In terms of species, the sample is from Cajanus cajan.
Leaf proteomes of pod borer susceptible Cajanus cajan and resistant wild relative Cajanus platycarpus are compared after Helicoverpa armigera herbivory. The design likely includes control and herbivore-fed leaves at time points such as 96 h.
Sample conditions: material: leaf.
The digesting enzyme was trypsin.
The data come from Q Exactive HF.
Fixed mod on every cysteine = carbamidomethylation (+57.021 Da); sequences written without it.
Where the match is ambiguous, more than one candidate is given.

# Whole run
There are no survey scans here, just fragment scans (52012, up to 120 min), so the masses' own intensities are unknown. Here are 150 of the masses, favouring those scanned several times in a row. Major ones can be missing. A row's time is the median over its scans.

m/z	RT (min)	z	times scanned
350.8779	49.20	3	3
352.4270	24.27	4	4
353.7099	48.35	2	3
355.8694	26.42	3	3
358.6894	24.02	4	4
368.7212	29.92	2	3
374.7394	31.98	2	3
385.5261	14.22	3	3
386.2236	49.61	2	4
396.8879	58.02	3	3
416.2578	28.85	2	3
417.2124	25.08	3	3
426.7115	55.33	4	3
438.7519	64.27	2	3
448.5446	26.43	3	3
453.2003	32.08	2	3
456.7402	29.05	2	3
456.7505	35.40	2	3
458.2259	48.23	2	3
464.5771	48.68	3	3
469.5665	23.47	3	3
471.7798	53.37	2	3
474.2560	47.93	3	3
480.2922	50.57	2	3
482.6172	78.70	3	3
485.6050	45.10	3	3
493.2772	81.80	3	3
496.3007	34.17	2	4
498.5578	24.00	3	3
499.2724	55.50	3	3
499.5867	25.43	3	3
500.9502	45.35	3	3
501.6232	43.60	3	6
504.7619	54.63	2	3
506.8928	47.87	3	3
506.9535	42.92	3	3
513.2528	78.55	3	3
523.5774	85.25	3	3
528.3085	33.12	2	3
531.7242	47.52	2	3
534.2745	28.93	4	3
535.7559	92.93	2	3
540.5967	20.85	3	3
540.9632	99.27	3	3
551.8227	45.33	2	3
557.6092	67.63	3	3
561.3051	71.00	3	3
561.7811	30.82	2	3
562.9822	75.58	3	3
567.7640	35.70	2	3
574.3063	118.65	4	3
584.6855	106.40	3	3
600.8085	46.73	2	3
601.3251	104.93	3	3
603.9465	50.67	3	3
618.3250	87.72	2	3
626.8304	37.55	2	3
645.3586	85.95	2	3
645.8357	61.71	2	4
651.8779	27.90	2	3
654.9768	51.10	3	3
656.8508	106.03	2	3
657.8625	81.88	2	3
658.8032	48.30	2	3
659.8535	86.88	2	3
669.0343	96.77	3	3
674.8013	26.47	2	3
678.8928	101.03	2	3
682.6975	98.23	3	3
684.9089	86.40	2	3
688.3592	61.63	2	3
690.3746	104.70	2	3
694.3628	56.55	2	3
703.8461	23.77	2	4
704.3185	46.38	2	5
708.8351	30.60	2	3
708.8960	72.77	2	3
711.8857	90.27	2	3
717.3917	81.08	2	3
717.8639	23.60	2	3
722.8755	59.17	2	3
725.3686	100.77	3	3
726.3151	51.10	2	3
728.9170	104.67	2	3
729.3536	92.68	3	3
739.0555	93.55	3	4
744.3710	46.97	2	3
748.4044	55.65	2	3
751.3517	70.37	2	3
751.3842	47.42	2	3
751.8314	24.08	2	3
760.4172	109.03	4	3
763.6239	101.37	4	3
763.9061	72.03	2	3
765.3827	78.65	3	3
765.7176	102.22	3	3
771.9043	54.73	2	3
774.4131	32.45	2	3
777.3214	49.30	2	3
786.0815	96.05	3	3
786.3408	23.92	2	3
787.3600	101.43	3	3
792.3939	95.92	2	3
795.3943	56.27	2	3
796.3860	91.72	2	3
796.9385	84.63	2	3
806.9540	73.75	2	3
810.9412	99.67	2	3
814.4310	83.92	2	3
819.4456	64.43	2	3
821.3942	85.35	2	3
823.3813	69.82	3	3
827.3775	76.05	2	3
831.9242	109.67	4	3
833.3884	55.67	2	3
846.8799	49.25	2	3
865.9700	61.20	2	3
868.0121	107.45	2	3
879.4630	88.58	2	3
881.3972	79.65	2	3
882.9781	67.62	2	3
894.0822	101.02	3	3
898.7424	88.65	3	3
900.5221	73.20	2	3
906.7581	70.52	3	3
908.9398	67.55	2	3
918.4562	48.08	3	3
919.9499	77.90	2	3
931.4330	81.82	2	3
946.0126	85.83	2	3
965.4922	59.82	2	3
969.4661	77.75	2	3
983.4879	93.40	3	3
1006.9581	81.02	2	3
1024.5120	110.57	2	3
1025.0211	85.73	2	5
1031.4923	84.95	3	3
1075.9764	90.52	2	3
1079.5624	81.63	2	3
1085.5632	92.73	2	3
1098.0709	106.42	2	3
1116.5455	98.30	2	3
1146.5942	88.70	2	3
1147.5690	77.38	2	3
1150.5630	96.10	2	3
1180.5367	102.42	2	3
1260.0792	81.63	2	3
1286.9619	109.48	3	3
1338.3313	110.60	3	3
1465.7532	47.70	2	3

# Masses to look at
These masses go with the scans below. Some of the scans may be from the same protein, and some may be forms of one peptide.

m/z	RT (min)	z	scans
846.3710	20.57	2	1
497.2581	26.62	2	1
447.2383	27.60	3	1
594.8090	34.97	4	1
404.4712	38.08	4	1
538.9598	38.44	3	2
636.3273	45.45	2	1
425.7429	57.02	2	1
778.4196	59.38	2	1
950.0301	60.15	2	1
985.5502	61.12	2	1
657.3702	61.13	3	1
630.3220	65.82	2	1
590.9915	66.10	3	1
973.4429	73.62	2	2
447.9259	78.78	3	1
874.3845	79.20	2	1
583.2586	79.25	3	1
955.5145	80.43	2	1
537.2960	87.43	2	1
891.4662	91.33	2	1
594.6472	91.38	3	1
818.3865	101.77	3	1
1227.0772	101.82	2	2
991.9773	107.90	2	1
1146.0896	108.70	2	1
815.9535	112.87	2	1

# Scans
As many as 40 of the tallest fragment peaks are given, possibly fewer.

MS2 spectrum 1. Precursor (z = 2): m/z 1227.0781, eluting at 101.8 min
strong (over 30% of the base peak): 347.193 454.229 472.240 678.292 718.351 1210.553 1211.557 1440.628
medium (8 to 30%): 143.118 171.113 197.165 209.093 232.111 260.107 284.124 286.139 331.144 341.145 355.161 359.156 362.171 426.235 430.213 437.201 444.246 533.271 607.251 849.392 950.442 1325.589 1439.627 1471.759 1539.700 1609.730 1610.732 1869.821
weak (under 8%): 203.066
Interpreted peaks: 347.193 [y3], 533.271 [y4], 718.351 [y6], 849.392 [y7], 950.442 [y8], 1210.553 [y10], 1325.589 [y11], 1439.627 [y12], 1609.730 [y14], 171.113 [b2], 286.139 [b3], 472.240 [b5], 355.161 [b4-H2O], 454.229 [b5-H2O], 143.118 [a2], 444.246 [a5], 203.066 [int DS], 232.111 [int CV-CO], 260.107 [int CV], 331.144 [int CVA], 362.171 [int PYT], 430.213 [int CVAV], 607.251 [int PYTMN], 678.292 [int PYTMNA], 1211.557 [y10+i], 1440.628 [y12+i], 1610.732 [y14+i]
Potential peptides:
  GIDSVICVAVNDPYTMNAWAEK, 0.99

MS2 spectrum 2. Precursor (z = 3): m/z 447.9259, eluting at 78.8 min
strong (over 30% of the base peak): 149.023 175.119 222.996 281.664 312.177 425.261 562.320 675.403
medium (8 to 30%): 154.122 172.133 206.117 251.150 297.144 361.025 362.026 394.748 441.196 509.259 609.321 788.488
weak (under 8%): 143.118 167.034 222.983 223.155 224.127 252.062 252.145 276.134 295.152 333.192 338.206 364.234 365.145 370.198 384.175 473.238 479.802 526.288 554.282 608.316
Interpreted peaks: nothing assigned
Potential peptides: no peptide assigned

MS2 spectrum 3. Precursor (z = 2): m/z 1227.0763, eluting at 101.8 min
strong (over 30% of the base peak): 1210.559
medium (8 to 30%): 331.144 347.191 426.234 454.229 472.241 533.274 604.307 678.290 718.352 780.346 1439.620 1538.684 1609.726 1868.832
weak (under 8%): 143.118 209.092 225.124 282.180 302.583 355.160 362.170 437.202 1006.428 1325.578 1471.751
The same precursor as scan 1 and at about the same time. Shared peaks include that scan's b5, y3, y4, y6, y10, y11, y12 and y14.
Interpreted peaks: 347.191 [y3], 533.274 [y4], 604.307 [y5], 718.352 [y6], 1210.559 [y10], 1325.578 [y11], 1439.620 [y12], 1538.684 [y13], 1609.726 [y14], 1868.832 [y16], 472.241 [b5], 355.160 [b4-H2O], 454.229 [b5-H2O], 143.118 [a2], 331.144 [int CVA], 362.170 [int PYT], 678.290 [int PYTMNA]
Potential peptides:
  GIDSVICVAVNDPYTMNAWAEK, 0.99

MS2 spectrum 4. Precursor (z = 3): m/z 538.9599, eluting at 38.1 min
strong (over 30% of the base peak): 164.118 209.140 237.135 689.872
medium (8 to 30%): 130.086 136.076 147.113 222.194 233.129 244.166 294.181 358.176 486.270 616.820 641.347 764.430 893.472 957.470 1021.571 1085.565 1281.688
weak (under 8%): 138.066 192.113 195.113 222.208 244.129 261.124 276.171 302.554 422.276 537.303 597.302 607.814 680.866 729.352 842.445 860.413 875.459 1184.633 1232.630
Interpreted peaks: 147.113 [y1], 294.181 [y2], 422.276 [y3], 537.303 [y4], 764.430 [y6], 893.472 [y7], 1021.571 [y8], 1184.633 [y9], 1281.688 [y10], 641.347 [y10(2+)], 689.872 [y11(2+)], 237.135 [b2], 597.302 [b10(2+)], 130.086 [y1-NH3], 276.171 [y2-H2O], 875.459 [y7-H2O], 680.866 [y11-H2O(2+)], 209.140 [a2], 195.113 [int PP], 233.129 [int PY-CO], 244.129 [int DK], 261.124 [int PY], 358.176 [int PPY], 486.270 [int PPYK], 729.352 [int PPYKEN], 136.076 [Imm-Y]
Potential peptides:
  HVPPYKENIDKFK, 0.99

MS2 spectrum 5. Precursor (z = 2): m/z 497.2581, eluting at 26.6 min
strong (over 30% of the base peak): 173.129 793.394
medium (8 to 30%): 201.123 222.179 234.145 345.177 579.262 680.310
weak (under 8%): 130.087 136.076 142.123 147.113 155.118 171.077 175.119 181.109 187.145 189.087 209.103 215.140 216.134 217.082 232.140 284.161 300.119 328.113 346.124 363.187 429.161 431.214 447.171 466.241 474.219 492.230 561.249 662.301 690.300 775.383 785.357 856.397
Interpreted peaks: 147.113 [y1], 234.145 [y2], 363.187 [y3], 492.230 [y4], 579.262 [y5], 680.310 [y6], 793.394 [y7], 201.123 [b2], 130.087 [y1-NH3], 216.134 [y2-H2O], 345.177 [y3-H2O], 474.219 [y4-H2O], 561.249 [y5-H2O], 662.301 [y6-H2O], 775.383 [y7-H2O], 173.129 [a2], 171.077 [int TS-H2O], 187.145 [int LT-CO], 189.087 [int TS], 215.140 [int LT], 217.082 [int SE], 328.113 [int SEE-H2O], 346.124 [int SEE], 431.214 [int LTSE], 447.171 [int TSEE]
Potential peptides:
  TVLTSEESK, 0.99

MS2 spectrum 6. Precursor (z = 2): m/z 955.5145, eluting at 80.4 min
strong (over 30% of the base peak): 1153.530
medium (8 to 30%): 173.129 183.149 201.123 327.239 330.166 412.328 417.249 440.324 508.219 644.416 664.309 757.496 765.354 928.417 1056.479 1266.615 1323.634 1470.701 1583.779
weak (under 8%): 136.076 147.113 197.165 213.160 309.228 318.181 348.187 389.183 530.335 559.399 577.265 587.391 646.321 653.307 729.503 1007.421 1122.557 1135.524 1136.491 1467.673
Interpreted peaks: 147.113 [y1], 348.187 [y3], 508.219 [y4], 664.309 [y6], 765.354 [y7], 928.417 [y8], 1056.479 [y10], 1153.530 [y11], 577.265 [y11(2+)], 1266.615 [y12], 1323.634 [y13], 1470.701 [y14], 1583.779 [y15], 327.239 [b3], 440.324 [b4], 587.391 [b5], 644.416 [b6], 757.496 [b7], 1135.524 [y11-H2O], 309.228 [b3-H2O], 412.328 [a4], 559.399 [a5], 729.503 [a7], 213.160 [int VI], 318.181 [int IFG], 389.183 [int PGAY], 417.249 [int VIFG], 136.076 [Imm-Y]
Potential peptides:
  KVVIFGLPGAYTGVCSNK, 0.99

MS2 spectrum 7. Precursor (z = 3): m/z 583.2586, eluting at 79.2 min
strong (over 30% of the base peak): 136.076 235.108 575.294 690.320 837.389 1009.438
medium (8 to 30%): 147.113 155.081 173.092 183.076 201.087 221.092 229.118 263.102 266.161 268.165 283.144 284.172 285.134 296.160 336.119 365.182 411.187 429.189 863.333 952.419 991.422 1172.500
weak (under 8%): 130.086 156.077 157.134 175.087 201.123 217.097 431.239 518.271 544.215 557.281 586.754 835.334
Interpreted peaks: 147.113 [y1], 284.172 [y2], 431.239 [y3], 518.271 [y4], 575.294 [y5], 690.320 [y6], 837.389 [y7], 952.419 [y8], 1009.438 [y9], 1172.500 [y10], 586.754 [y10(2+)], 201.087 [b2], 130.086 [y1-NH3], 266.161 [y2-H2O], 557.281 [y5-H2O], 991.422 [y9-H2O], 183.076 [b2-H2O], 296.160 [b3-H2O], 411.187 [b4-H2O], 173.092 [a2], 201.123 [int ID-CO], 217.097 [int SF-H2O], 221.092 [int YG], 229.118 [int ID], 235.108 [int SF], 263.102 [int DF], 285.134 [int FH], 336.119 [int YGD], 429.189 [int GSFH], 136.076 [Imm-Y]
Potential peptides:
  EAIDFYGDFDGSFHK, 0.99

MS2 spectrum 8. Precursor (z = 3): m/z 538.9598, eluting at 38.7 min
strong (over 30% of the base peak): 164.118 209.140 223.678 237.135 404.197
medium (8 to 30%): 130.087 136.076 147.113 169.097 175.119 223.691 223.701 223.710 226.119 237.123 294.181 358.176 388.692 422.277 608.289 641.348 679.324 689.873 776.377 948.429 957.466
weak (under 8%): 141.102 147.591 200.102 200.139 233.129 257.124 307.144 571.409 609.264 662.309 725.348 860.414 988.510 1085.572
The same precursor as scan 4. The peaks in common include scan 4's b2, y1, y2, y3, y10(2+) and y11(2+).
Interpreted peaks: 147.113 [y1], 294.181 [y2], 422.277 [y3], 641.348 [y10(2+)], 689.873 [y11(2+)], 237.135 [b2], 130.087 [y1-NH3], 209.140 [a2], 358.176 [int PPY], 136.076 [Imm-Y]
Potential peptides:
  HVPPYKENIDKFK, 0.90

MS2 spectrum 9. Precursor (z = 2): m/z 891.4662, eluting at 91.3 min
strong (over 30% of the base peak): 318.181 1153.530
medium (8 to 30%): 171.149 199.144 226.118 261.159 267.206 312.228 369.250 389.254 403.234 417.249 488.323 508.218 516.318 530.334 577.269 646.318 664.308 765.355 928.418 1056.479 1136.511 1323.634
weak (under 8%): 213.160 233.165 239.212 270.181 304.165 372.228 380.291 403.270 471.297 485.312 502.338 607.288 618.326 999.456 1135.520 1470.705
Relative to scan 6, this peptide measures about 128.10 Da lighter. Shared peaks include scan 6's y6, y7, y8, y10, y11, y11(2+), y13 and y14. Shifted by that mass: scan 6's b3 to 199.144 (b2 here), b4 to 312.228 (b3 here), b6 to 516.318 (b5 here).
Interpreted peaks: 508.218 [y4], 607.288 [y5], 664.308 [y6], 765.355 [y7], 928.418 [y8], 999.456 [y9], 1056.479 [y10], 1153.530 [y11], 577.269 [y11(2+)], 1323.634 [y13], 1470.705 [y14], 199.144 [b2], 312.228 [b3], 516.318 [b5], 1135.520 [y11-H2O], 1136.511 [y11-NH3], 171.149 [a2], 488.323 [a5], 213.160 [int VI], 226.118 [int PGA], 233.165 [int IF-CO], 261.159 [int IF], 318.181 [int IFG], 417.249 [int VIFG]
Potential peptides:
  VVIFGLPGAYTGVCSNK, 0.99

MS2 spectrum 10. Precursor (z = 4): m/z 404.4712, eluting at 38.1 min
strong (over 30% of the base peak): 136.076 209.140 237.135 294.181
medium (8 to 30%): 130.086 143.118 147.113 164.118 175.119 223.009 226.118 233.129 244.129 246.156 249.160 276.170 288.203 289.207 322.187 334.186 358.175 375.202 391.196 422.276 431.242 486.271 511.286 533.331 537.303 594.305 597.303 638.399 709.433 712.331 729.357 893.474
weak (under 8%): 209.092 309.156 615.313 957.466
Same neutral mass as scan 8, at another charge. The peaks in common include that scan's b2, y1, y2 and y3.
Interpreted peaks: 147.113 [y1], 294.181 [y2], 422.276 [y3], 537.303 [y4], 893.474 [y7], 511.286 [y8(2+)], 237.135 [b2], 334.186 [b3], 431.242 [b4], 594.305 [b5], 597.303 [b10(2+)], 130.086 [y1-NH3], 276.170 [y2-H2O], 209.140 [a2], 244.129 [int DK], 358.175 [int PPY], 391.196 [int DKF], 486.271 [int PPYK], 615.313 [int PPYKE], 729.357 [int PPYKEN], 136.076 [Imm-Y]
Potential peptides:
  HVPPYKENIDKFK, 0.99

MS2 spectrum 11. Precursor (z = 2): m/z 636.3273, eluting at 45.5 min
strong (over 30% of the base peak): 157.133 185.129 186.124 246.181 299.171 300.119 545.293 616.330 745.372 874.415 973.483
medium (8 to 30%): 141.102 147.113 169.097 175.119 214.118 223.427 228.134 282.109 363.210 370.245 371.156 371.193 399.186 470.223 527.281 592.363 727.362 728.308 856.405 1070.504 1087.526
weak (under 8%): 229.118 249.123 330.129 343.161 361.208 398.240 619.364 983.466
Interpreted peaks: 147.113 [y1], 246.181 [y2], 361.208 [y3], 545.293 [y5], 616.330 [y6], 745.372 [y7], 874.415 [y8], 973.483 [y9], 1087.526 [y10], 185.129 [b2], 299.171 [b3], 398.240 [b4], 527.281 [b5], 727.362 [b7], 856.405 [y8-H2O], 1070.504 [y10-NH3], 157.133 [a2], 370.245 [a4], 141.102 [int AP-CO], 169.097 [int AP], 186.124 [int NV-CO], 214.118 [int NV], 228.134 [int LN], 229.118 [int VE], 282.109 [int PSD-H2O], 300.119 [int PSD], 330.129 [int EEA], 343.161 [int NVE], 371.156 [int APSD], 399.186 [int PSDV]
Potential peptides:
  ALNVEEAPSDVK, 0.99

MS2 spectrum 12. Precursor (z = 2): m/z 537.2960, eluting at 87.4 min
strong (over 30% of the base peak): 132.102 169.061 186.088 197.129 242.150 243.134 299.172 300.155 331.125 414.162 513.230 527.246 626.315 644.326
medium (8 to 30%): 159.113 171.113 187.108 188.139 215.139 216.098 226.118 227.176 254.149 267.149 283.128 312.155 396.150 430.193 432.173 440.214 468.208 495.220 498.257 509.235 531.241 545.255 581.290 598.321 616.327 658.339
Interpreted peaks: 132.102 [y1], 187.108 [b2], 430.193 [b5], 531.241 [b6], 644.326 [b7], 242.150 [y2-H2O], 243.134 [y2-NH3], 299.172 [y3-H2O], 300.155 [y3-NH3], 226.118 [b3-H2O], 513.230 [b6-H2O], 626.315 [b7-H2O], 159.113 [a2], 616.327 [a7], 216.098 [int SGA], 331.125 [int SGAD]
Potential peptides:
  VSGADTILGQI, 0.99

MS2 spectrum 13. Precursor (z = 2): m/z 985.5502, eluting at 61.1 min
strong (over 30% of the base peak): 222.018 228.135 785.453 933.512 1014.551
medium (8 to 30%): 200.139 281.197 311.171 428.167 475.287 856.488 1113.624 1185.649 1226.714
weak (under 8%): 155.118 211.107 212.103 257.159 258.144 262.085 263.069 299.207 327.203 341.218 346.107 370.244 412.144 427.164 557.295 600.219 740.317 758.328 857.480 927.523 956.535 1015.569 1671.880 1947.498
Interpreted peaks: 475.287 [y4], 785.453 [y7], 856.488 [y8], 927.523 [y9], 1014.551 [y10], 1113.624 [y11], 1226.714 [y12], 1671.880 [y17], 200.139 [b2], 299.207 [b3], 370.244 [b4], 857.480 [b9], 956.535 [b10], 1185.649 [b13], 257.159 [y2-H2O], 258.144 [y2-NH3], 281.197 [b3-H2O], 212.103 [int PN], 311.171 [int PNV]
Potential peptides:
  AKVATGTDIVSAAPNVSLQK, 0.99

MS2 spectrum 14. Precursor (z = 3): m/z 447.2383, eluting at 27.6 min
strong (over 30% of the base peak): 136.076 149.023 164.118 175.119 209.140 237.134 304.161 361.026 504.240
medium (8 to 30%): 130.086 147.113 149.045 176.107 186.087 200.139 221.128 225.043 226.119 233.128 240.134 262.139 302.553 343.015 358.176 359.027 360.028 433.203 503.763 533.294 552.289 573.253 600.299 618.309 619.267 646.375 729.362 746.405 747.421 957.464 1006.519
Relative to scan 10, the neutral mass is about 275.16 Da lighter. Shared peaks include scan 10's b2 and y1. Moved by the same mass: that scan's y4 to 262.139 (y2 here), y7 to 618.309 (y5 here).
Interpreted peaks: 147.113 [y1], 262.139 [y2], 618.309 [y5], 746.405 [y6], 1006.519 [y8], 503.763 [y8(2+)], 552.289 [y9(2+)], 237.134 [b2], 130.086 [y1-NH3], 600.299 [y5-H2O], 209.140 [a2], 358.176 [int PPY], 136.076 [Imm-Y]
Potential peptides:
  HVPPYKENIDK, 0.99

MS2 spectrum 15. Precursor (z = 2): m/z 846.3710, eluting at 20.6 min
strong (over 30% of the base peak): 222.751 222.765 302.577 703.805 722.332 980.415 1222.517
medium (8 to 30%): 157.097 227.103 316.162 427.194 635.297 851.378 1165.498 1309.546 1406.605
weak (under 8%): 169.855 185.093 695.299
Interpreted peaks: 635.297 [y6], 722.332 [y7], 851.378 [y8], 980.415 [y9], 1165.498 [y11], 1222.517 [y12], 1309.546 [y13], 1406.605 [y14], 703.805 [y14(2+)], 157.097 [b2], 695.299 [b8-NH3], 185.093 [int PS], 227.103 [int EP], 427.194 [int PSGGQ]
Potential peptides:
  VGEPSGGQEESSNESAK, 0.99

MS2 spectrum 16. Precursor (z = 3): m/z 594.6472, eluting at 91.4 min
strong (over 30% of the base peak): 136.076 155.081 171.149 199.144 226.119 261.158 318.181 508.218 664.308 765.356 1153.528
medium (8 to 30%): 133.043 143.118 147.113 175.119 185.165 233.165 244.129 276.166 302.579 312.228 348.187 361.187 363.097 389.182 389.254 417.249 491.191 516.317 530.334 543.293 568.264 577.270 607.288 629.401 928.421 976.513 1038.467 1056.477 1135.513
The same neutral mass as scan 9, at another charge and at about the same time. Recurring here: scan 9's y4, y5, y6, y7, y8, y10, y11 and y11(2+).
Interpreted peaks: 147.113 [y1], 261.158 [y2], 348.187 [y3], 508.218 [y4], 607.288 [y5], 664.308 [y6], 765.356 [y7], 928.421 [y8], 1056.477 [y10], 1153.528 [y11], 577.270 [y11(2+)], 199.144 [b2], 312.228 [b3], 516.317 [b5], 629.401 [b6], 244.129 [y2-NH3], 491.191 [y4-NH3], 1038.467 [y10-H2O], 1135.513 [y11-H2O], 568.264 [y11-H2O(2+)], 171.149 [a2], 155.081 [int PG], 226.119 [int PGA], 318.181 [int IFG], 389.182 [int PGAY], 417.249 [int VIFG], 133.043 [Imm-C(cam)], 136.076 [Imm-Y]
Potential peptides:
  VVIFGLPGAYTGVCSNK, 0.99

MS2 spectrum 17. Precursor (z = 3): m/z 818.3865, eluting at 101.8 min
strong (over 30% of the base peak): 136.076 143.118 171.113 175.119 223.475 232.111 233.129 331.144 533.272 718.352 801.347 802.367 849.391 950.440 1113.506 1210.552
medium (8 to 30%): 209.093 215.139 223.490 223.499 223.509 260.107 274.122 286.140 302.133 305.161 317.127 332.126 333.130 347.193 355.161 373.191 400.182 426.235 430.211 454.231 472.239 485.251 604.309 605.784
The same neutral mass as scan 3, in a different charge state and at about the same time. The peaks in common include that scan's b5, y3, y4, y5, y6 and y10.
Interpreted peaks: 347.193 [y3], 533.272 [y4], 604.309 [y5], 718.352 [y6], 849.391 [y7], 950.440 [y8], 1113.506 [y9], 1210.552 [y10], 605.784 [y10(2+)], 171.113 [b2], 286.140 [b3], 472.239 [b5], 355.161 [b4-H2O], 454.231 [b5-H2O], 143.118 [a2], 232.111 [int CV-CO], 260.107 [int CV], 274.122 [int IC], 302.133 [int DSV], 317.127 [int MNA], 331.144 [int CVA], 373.191 [int VIC], 400.182 [int AVND], 430.211 [int CVAV], 136.076 [Imm-Y]
Potential peptides:
  GIDSVICVAVNDPYTMNAWAEK, 0.99

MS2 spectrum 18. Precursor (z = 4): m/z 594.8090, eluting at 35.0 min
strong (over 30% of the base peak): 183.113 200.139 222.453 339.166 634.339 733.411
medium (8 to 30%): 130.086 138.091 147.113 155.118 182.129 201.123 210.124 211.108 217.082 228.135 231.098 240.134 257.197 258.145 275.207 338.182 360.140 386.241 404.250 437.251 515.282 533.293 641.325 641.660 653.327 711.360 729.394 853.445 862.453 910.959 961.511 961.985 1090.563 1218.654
Interpreted peaks: 147.113 [y1], 275.207 [y2], 201.123 [b2], 515.282 [b5], 130.086 [y1-NH3], 257.197 [y2-H2O], 183.113 [b2-H2O]
Potential peptides:
  LSISNCPQLQYLFTSFMAKK, 0.60

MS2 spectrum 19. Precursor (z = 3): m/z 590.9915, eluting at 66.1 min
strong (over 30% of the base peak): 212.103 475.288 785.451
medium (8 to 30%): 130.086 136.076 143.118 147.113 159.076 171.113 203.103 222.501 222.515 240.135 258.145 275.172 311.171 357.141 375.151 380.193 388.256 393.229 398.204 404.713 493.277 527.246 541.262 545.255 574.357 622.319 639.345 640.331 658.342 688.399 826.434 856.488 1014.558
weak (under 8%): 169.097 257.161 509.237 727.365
Against scan 13, this peptide measures about 199.13 Da lighter. Recurring here: scan 13's y4, y7, y8 and y10. Shifted by that mass: that scan's b4 to 171.113 (b2 here), b9 to 658.342 (b7 here).
Interpreted peaks: 147.113 [y1], 275.172 [y2], 388.256 [y3], 475.288 [y4], 574.357 [y5], 688.399 [y6], 785.451 [y7], 393.229 [y7(2+)], 856.488 [y8], 1014.558 [y10], 171.113 [b2], 545.255 [b6], 658.342 [b7], 130.086 [y1-NH3], 257.161 [y2-H2O], 258.145 [y2-NH3], 311.171 [b4-H2O], 527.246 [b6-H2O], 640.331 [b7-H2O], 826.434 [b9-H2O], 143.118 [a2], 159.076 [int TG], 169.097 [int AP], 212.103 [int PN], 240.135 [int AAP], 375.151 [int TGTD], 398.204 [int PNVS], 639.345 [int PNVSLQ]
Potential peptides:
  VATGTDIVSAAPNVSLQK, 0.99

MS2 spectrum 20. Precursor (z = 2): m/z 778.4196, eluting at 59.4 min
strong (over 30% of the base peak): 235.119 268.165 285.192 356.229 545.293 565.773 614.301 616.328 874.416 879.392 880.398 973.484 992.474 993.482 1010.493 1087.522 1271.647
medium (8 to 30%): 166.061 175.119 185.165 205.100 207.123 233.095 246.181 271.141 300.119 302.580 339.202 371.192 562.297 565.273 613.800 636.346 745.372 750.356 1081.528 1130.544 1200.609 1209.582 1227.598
Relative to scan 11, the neutral mass is about 284.18 Da heavier. Shared peaks include that scan's y2, y5, y6, y7, y8, y9 and y10.
Interpreted peaks: 246.181 [y2], 545.293 [y5], 616.328 [y6], 745.372 [y7], 874.416 [y8], 973.484 [y9], 1087.522 [y10], 1200.609 [y11], 1271.647 [y12], 285.192 [b2], 356.229 [b3], 268.165 [b2-NH3], 339.202 [b3-NH3], 300.119 [int PSD]
Potential peptides:
  IK(+43.01)ALNVEEAPSDVK, 0.90

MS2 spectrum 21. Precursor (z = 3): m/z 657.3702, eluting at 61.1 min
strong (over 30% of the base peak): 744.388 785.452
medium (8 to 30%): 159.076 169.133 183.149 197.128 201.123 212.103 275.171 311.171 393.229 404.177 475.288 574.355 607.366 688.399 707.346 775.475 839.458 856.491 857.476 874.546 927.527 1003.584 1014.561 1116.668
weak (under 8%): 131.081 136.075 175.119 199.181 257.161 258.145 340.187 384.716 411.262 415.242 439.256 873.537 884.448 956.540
Same neutral mass as scan 13, at another charge and at about the same time. The peaks in common include scan 13's b9, b10, y4, y7, y8, y9 and y10.
Interpreted peaks: 275.171 [y2], 475.288 [y4], 574.355 [y5], 688.399 [y6], 785.452 [y7], 393.229 [y7(2+)], 856.491 [y8], 927.527 [y9], 1014.561 [y10], 744.388 [b8], 857.476 [b9], 956.540 [b10], 257.161 [y2-H2O], 258.145 [y2-NH3], 384.716 [y7-NH3(2+)], 839.458 [b9-H2O], 131.081 [int TG-CO], 159.076 [int TG], 201.123 [int SL], 212.103 [int PN], 311.171 [int PNV]
Potential peptides:
  AKVATGTDIVSAAPNVSLQK, 0.99

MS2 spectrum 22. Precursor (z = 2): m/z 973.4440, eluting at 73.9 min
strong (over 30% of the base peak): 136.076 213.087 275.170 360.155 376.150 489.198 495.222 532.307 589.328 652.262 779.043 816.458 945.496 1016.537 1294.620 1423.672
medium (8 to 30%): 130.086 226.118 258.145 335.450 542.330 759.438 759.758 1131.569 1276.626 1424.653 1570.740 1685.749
Interpreted peaks: 275.170 [y3], 532.307 [y6], 589.328 [y7], 759.438 [y9], 816.458 [y10], 945.496 [y11], 1016.537 [y12], 1131.569 [y13], 1294.620 [y14], 1423.672 [y15], 1570.740 [y16], 1685.749 [y17], 376.150 [b3], 652.262 [b5], 130.086 [y1-NH3], 258.145 [y3-NH3], 1276.626 [y14-H2O], 213.087 [int PD], 360.155 [int PDF], 489.198 [int PDFE], 136.076 [Imm-Y]
Potential peptides:
  YPDFEYDAEGGIGTGVGAK, 0.99

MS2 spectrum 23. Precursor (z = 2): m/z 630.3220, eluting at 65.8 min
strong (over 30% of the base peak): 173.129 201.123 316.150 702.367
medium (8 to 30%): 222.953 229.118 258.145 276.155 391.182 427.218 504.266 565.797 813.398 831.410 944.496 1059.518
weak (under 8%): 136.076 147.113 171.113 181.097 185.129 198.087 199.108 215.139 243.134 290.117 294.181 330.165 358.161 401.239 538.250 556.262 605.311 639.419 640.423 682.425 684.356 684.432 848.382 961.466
Interpreted peaks: 147.113 [y1], 276.155 [y2], 391.182 [y3], 504.266 [y4], 605.311 [y5], 702.367 [y6], 831.410 [y7], 944.496 [y8], 1059.518 [y9], 201.123 [b2], 316.150 [b3], 258.145 [y2-H2O], 684.356 [y6-H2O], 813.398 [y7-H2O], 173.129 [a2], 171.113 [int PT-CO], 181.097 [int PT-H2O], 199.108 [int PT], 215.139 [int TL], 229.118 [int LD], 243.134 [int LE], 330.165 [int TLD], 358.161 [int DLE], 427.218 [int PTLD], 556.262 [int PTLDE]
Potential peptides:
  SLDLEPTLDEK, 0.99

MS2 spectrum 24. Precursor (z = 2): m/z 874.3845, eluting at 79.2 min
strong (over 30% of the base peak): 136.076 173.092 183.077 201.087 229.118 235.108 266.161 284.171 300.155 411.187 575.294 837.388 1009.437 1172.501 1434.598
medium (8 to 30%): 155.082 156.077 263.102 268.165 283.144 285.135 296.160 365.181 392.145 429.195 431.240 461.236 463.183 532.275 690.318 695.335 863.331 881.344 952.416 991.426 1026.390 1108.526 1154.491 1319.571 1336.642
Same neutral mass as scan 7, in a different charge state and at about the same time. Shared peaks include that scan's y2, y3, y5, y6, y7, y8, y9 and y10.
Interpreted peaks: 284.171 [y2], 431.240 [y3], 575.294 [y5], 690.318 [y6], 837.388 [y7], 952.416 [y8], 1009.437 [y9], 1172.501 [y10], 1319.571 [y11], 1434.598 [y12], 201.087 [b2], 429.195 [b4], 266.161 [y2-H2O], 991.426 [y9-H2O], 1154.491 [y10-H2O], 183.077 [b2-H2O], 296.160 [b3-H2O], 411.187 [b4-H2O], 173.092 [a2], 229.118 [int ID], 235.108 [int SF], 263.102 [int DF], 285.135 [int FH], 300.155 [int AID], 136.076 [Imm-Y]
Potential peptides:
  EAIDFYGDFDGSFHK, 0.99

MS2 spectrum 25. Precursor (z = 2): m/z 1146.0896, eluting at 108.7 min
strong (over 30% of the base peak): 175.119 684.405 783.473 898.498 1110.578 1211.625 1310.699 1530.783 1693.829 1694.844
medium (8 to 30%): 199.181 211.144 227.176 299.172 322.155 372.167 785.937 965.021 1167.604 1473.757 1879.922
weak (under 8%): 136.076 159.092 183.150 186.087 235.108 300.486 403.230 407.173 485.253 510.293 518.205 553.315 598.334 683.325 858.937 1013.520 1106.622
Interpreted peaks: 175.119 [y1], 403.230 [y3], 684.405 [y6], 783.473 [y7], 898.498 [y8], 1013.520 [y9], 1110.578 [y10], 1211.625 [y11], 1310.699 [y12], 1473.757 [y13], 1530.783 [y14], 1693.829 [y15], 1879.922 [y16], 227.176 [b2], 598.334 [b5], 199.181 [a2], 186.087 [int GQ], 299.172 [int IGQ], 372.167 [int GQW], 407.173 [int WYG], 485.253 [int IGQW], 510.293 [int PALLD], 136.076 [Imm-Y], 159.092 [Imm-W], 1694.844 [y15+i]
Potential peptides:
  IIGQWYGYVTPDDVPALLDR, 0.99

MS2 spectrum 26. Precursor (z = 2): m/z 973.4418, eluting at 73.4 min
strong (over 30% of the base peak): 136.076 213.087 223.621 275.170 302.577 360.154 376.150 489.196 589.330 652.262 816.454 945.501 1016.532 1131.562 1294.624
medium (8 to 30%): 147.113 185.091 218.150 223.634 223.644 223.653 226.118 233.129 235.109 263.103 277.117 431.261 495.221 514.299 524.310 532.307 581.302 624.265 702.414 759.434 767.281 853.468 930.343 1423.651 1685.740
Same precursor as scan 22. Recurring here: scan 22's y9, y10, y11, y12, y13, y14, y15 and y17.
Interpreted peaks: 147.113 [y1], 218.150 [y2], 275.170 [y3], 431.261 [y5], 532.307 [y6], 589.330 [y7], 702.414 [y8], 759.434 [y9], 816.454 [y10], 945.501 [y11], 1016.532 [y12], 1131.562 [y13], 1294.624 [y14], 1423.651 [y15], 1685.740 [y17], 376.150 [b3], 652.262 [b5], 930.343 [b7], 514.299 [y6-H2O], 233.129 [a2], 624.265 [a5], 185.091 [int PD-CO], 213.087 [int PD], 235.109 [int DF-CO], 263.103 [int DF], 277.117 [int FE], 360.154 [int PDF], 489.196 [int PDFE], 767.281 [int PDFEYD], 136.076 [Imm-Y]
Potential peptides:
  YPDFEYDAEGGIGTGVGAK, 0.99

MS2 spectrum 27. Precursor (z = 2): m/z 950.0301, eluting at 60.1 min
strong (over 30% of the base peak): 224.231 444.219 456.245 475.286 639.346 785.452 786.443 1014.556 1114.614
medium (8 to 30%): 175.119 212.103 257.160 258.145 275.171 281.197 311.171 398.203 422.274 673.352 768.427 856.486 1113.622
Against scan 13, the neutral mass is about 71.04 Da lighter. Recurring here: that scan's y4, y7, y8, y10 and y11. Moved by the same mass: scan 13's b9 to 786.443 (b8 here), b13 to 1114.614 (b12 here).
Interpreted peaks: 275.171 [y2], 475.286 [y4], 785.452 [y7], 856.486 [y8], 1014.556 [y10], 1113.622 [y11], 673.352 [b7], 786.443 [b8], 1114.614 [b12], 257.160 [y2-H2O], 258.145 [y2-NH3], 281.197 [b3-H2O], 768.427 [b8-H2O], 212.103 [int PN], 311.171 [int PNV], 398.203 [int PNVS], 639.346 [int PNVSLQ]
Potential peptides:
  KVATGTDIVSAAPNVSLQK, 0.90

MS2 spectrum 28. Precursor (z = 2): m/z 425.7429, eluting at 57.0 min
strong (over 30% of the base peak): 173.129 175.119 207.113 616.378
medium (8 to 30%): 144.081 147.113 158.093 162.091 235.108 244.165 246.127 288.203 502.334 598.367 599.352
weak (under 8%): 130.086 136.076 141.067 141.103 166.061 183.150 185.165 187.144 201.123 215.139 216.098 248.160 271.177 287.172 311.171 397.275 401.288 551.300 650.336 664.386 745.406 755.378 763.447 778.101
Interpreted peaks: 175.119 [y1], 288.203 [y2], 401.288 [y3], 502.334 [y4], 616.378 [y5], 763.447 [y6], 235.108 [b2], 158.093 [y1-NH3], 271.177 [y2-NH3], 598.367 [y5-H2O], 599.352 [y5-NH3], 207.113 [a2], 187.144 [int TL-CO], 215.139 [int TL], 216.098 [int NT]
Potential peptides:
  SFNTLIR, 0.99

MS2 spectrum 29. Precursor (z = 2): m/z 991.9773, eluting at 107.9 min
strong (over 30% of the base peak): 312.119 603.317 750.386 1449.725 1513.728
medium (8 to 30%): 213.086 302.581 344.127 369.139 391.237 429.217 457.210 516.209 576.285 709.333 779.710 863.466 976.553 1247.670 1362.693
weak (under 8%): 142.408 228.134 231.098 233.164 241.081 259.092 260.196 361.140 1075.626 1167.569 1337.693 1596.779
Interpreted peaks: 260.196 [y2], 391.237 [y3], 603.317 [y5], 750.386 [y6], 863.466 [y7], 976.553 [y8], 1075.626 [y9], 1247.670 [y11], 1362.693 [y12], 1449.725 [y13], 259.092 [b2], 241.081 [b2-H2O], 312.119 [b3-H2O], 369.139 [b4-H2O], 516.209 [b5-H2O], 231.098 [a2], 213.086 [int PD], 344.127 [int PDM], 457.210 [int PDMI]
Potential peptides:
  EEAGFSDGDVLIFPDMIK, 0.99

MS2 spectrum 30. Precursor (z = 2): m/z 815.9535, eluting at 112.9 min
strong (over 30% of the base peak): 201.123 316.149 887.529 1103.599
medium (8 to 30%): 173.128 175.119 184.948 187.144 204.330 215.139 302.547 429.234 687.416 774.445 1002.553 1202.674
Interpreted peaks: 175.119 [y1], 687.416 [y7], 774.445 [y8], 887.529 [y9], 1002.553 [y10], 1103.599 [y11], 1202.674 [y12], 201.123 [b2], 316.149 [b3], 429.234 [b4], 173.128 [a2]
Potential peptides:
  SLDLVTDLSGALLGTR, 0.99

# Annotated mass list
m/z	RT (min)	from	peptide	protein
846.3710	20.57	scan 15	VGEPSGGQEESSNESAK	Uncharacterized protein (A0A151U1Z9)
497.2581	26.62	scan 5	TVLTSEESK	Uncharacterized protein (A0A151QPS2)
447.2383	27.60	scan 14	HVPPYKENIDK	Glutaredoxin-dependent peroxiredoxin (A0A151U0R3)
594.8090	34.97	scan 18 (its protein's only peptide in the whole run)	LSISNCPQLQYLFTSFMAKK (uncertain)	Disease resistance protein RPS2 (A0A151SHR9), if the peptide is right (rests on one peptide)
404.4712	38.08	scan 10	HVPPYKENIDKFK	Glutaredoxin-dependent peroxiredoxin (A0A151U0R3)
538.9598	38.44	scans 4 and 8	HVPPYKENIDKFK	Glutaredoxin-dependent peroxiredoxin (A0A151U0R3)
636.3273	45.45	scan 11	ALNVEEAPSDVK	Glutaredoxin-dependent peroxiredoxin (A0A151U0R3)
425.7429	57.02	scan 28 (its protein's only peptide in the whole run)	SFNTLIR	Fasciclin-like arabinogalactan protein 12 (A0A151RVH9) (rests on one peptide)
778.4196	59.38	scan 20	IK(+43.01)ALNVEEAPSDVK	Glutaredoxin-dependent peroxiredoxin (A0A151U0R3)
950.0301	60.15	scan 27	KVATGTDIVSAAPNVSLQK	Glutaredoxin-dependent peroxiredoxin (A0A151U0R3)
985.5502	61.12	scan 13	AKVATGTDIVSAAPNVSLQK	Glutaredoxin-dependent peroxiredoxin (A0A151U0R3)
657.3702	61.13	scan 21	AKVATGTDIVSAAPNVSLQK	Glutaredoxin-dependent peroxiredoxin (A0A151U0R3)
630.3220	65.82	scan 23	SLDLEPTLDEK	Uncharacterized protein (A0A151U1Z9)
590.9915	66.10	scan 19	VATGTDIVSAAPNVSLQK	Glutaredoxin-dependent peroxiredoxin (A0A151U0R3)
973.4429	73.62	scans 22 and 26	YPDFEYDAEGGIGTGVGAK	Uncharacterized protein (A0A151QPS2)
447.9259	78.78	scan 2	unassigned	-
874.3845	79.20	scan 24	EAIDFYGDFDGSFHK	Glutaredoxin-dependent peroxiredoxin (A0A151U0R3)
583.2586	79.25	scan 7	EAIDFYGDFDGSFHK	Glutaredoxin-dependent peroxiredoxin (A0A151U0R3)
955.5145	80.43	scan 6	KVVIFGLPGAYTGVCSNK	Glutaredoxin-dependent peroxiredoxin (A0A151U0R3)
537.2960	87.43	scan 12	VSGADTILGQI	Glutaredoxin-dependent peroxiredoxin (A0A151U0R3)
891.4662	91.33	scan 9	VVIFGLPGAYTGVCSNK	Glutaredoxin-dependent peroxiredoxin (A0A151U0R3)
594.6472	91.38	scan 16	VVIFGLPGAYTGVCSNK	Glutaredoxin-dependent peroxiredoxin (A0A151U0R3)
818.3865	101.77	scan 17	GIDSVICVAVNDPYTMNAWAEK	Glutaredoxin-dependent peroxiredoxin (A0A151U0R3)
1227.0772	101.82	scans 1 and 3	GIDSVICVAVNDPYTMNAWAEK	Glutaredoxin-dependent peroxiredoxin (A0A151U0R3)
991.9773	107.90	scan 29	EEAGFSDGDVLIFPDMIK	Actin patches distal protein 1 (A0A151SJ92)
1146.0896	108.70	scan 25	IIGQWYGYVTPDDVPALLDR	Actin patches distal protein 1 (A0A151SJ92)
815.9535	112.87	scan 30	SLDLVTDLSGALLGTR	Glutaredoxin-dependent peroxiredoxin (A0A151U0R3)

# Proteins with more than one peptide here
- Scans 1, 3, 4, 6, 7, 8, 9, 10, 11, 12, 13, 14, 16, 17, 19, 20, 21, 24, 27 and 30: 13 peptides of Glutaredoxin-dependent peroxiredoxin (KK1_005454, A0A151U0R3). These scans cover residues 27-46, 71-101, 104-125, 130-160 and 173-197 of its 197 residues.
- Scans 5, 22 and 26: 2 peptides of Uncharacterized protein (KK1_047045, A0A151QPS2). These scans cover residues 73-91 and 176-184 of its 241 residues.
- Scans 15 and 23: 2 peptides of Uncharacterized protein (KK1_005982, A0A151U1Z9). These scans cover residues 239-266 of its 321 residues.
- Scans 25 and 29: 2 peptides of Actin patches distal protein 1 (KK1_001059, A0A151SJ92). These scans cover residues 110-127 and 227-246 of its 362 residues.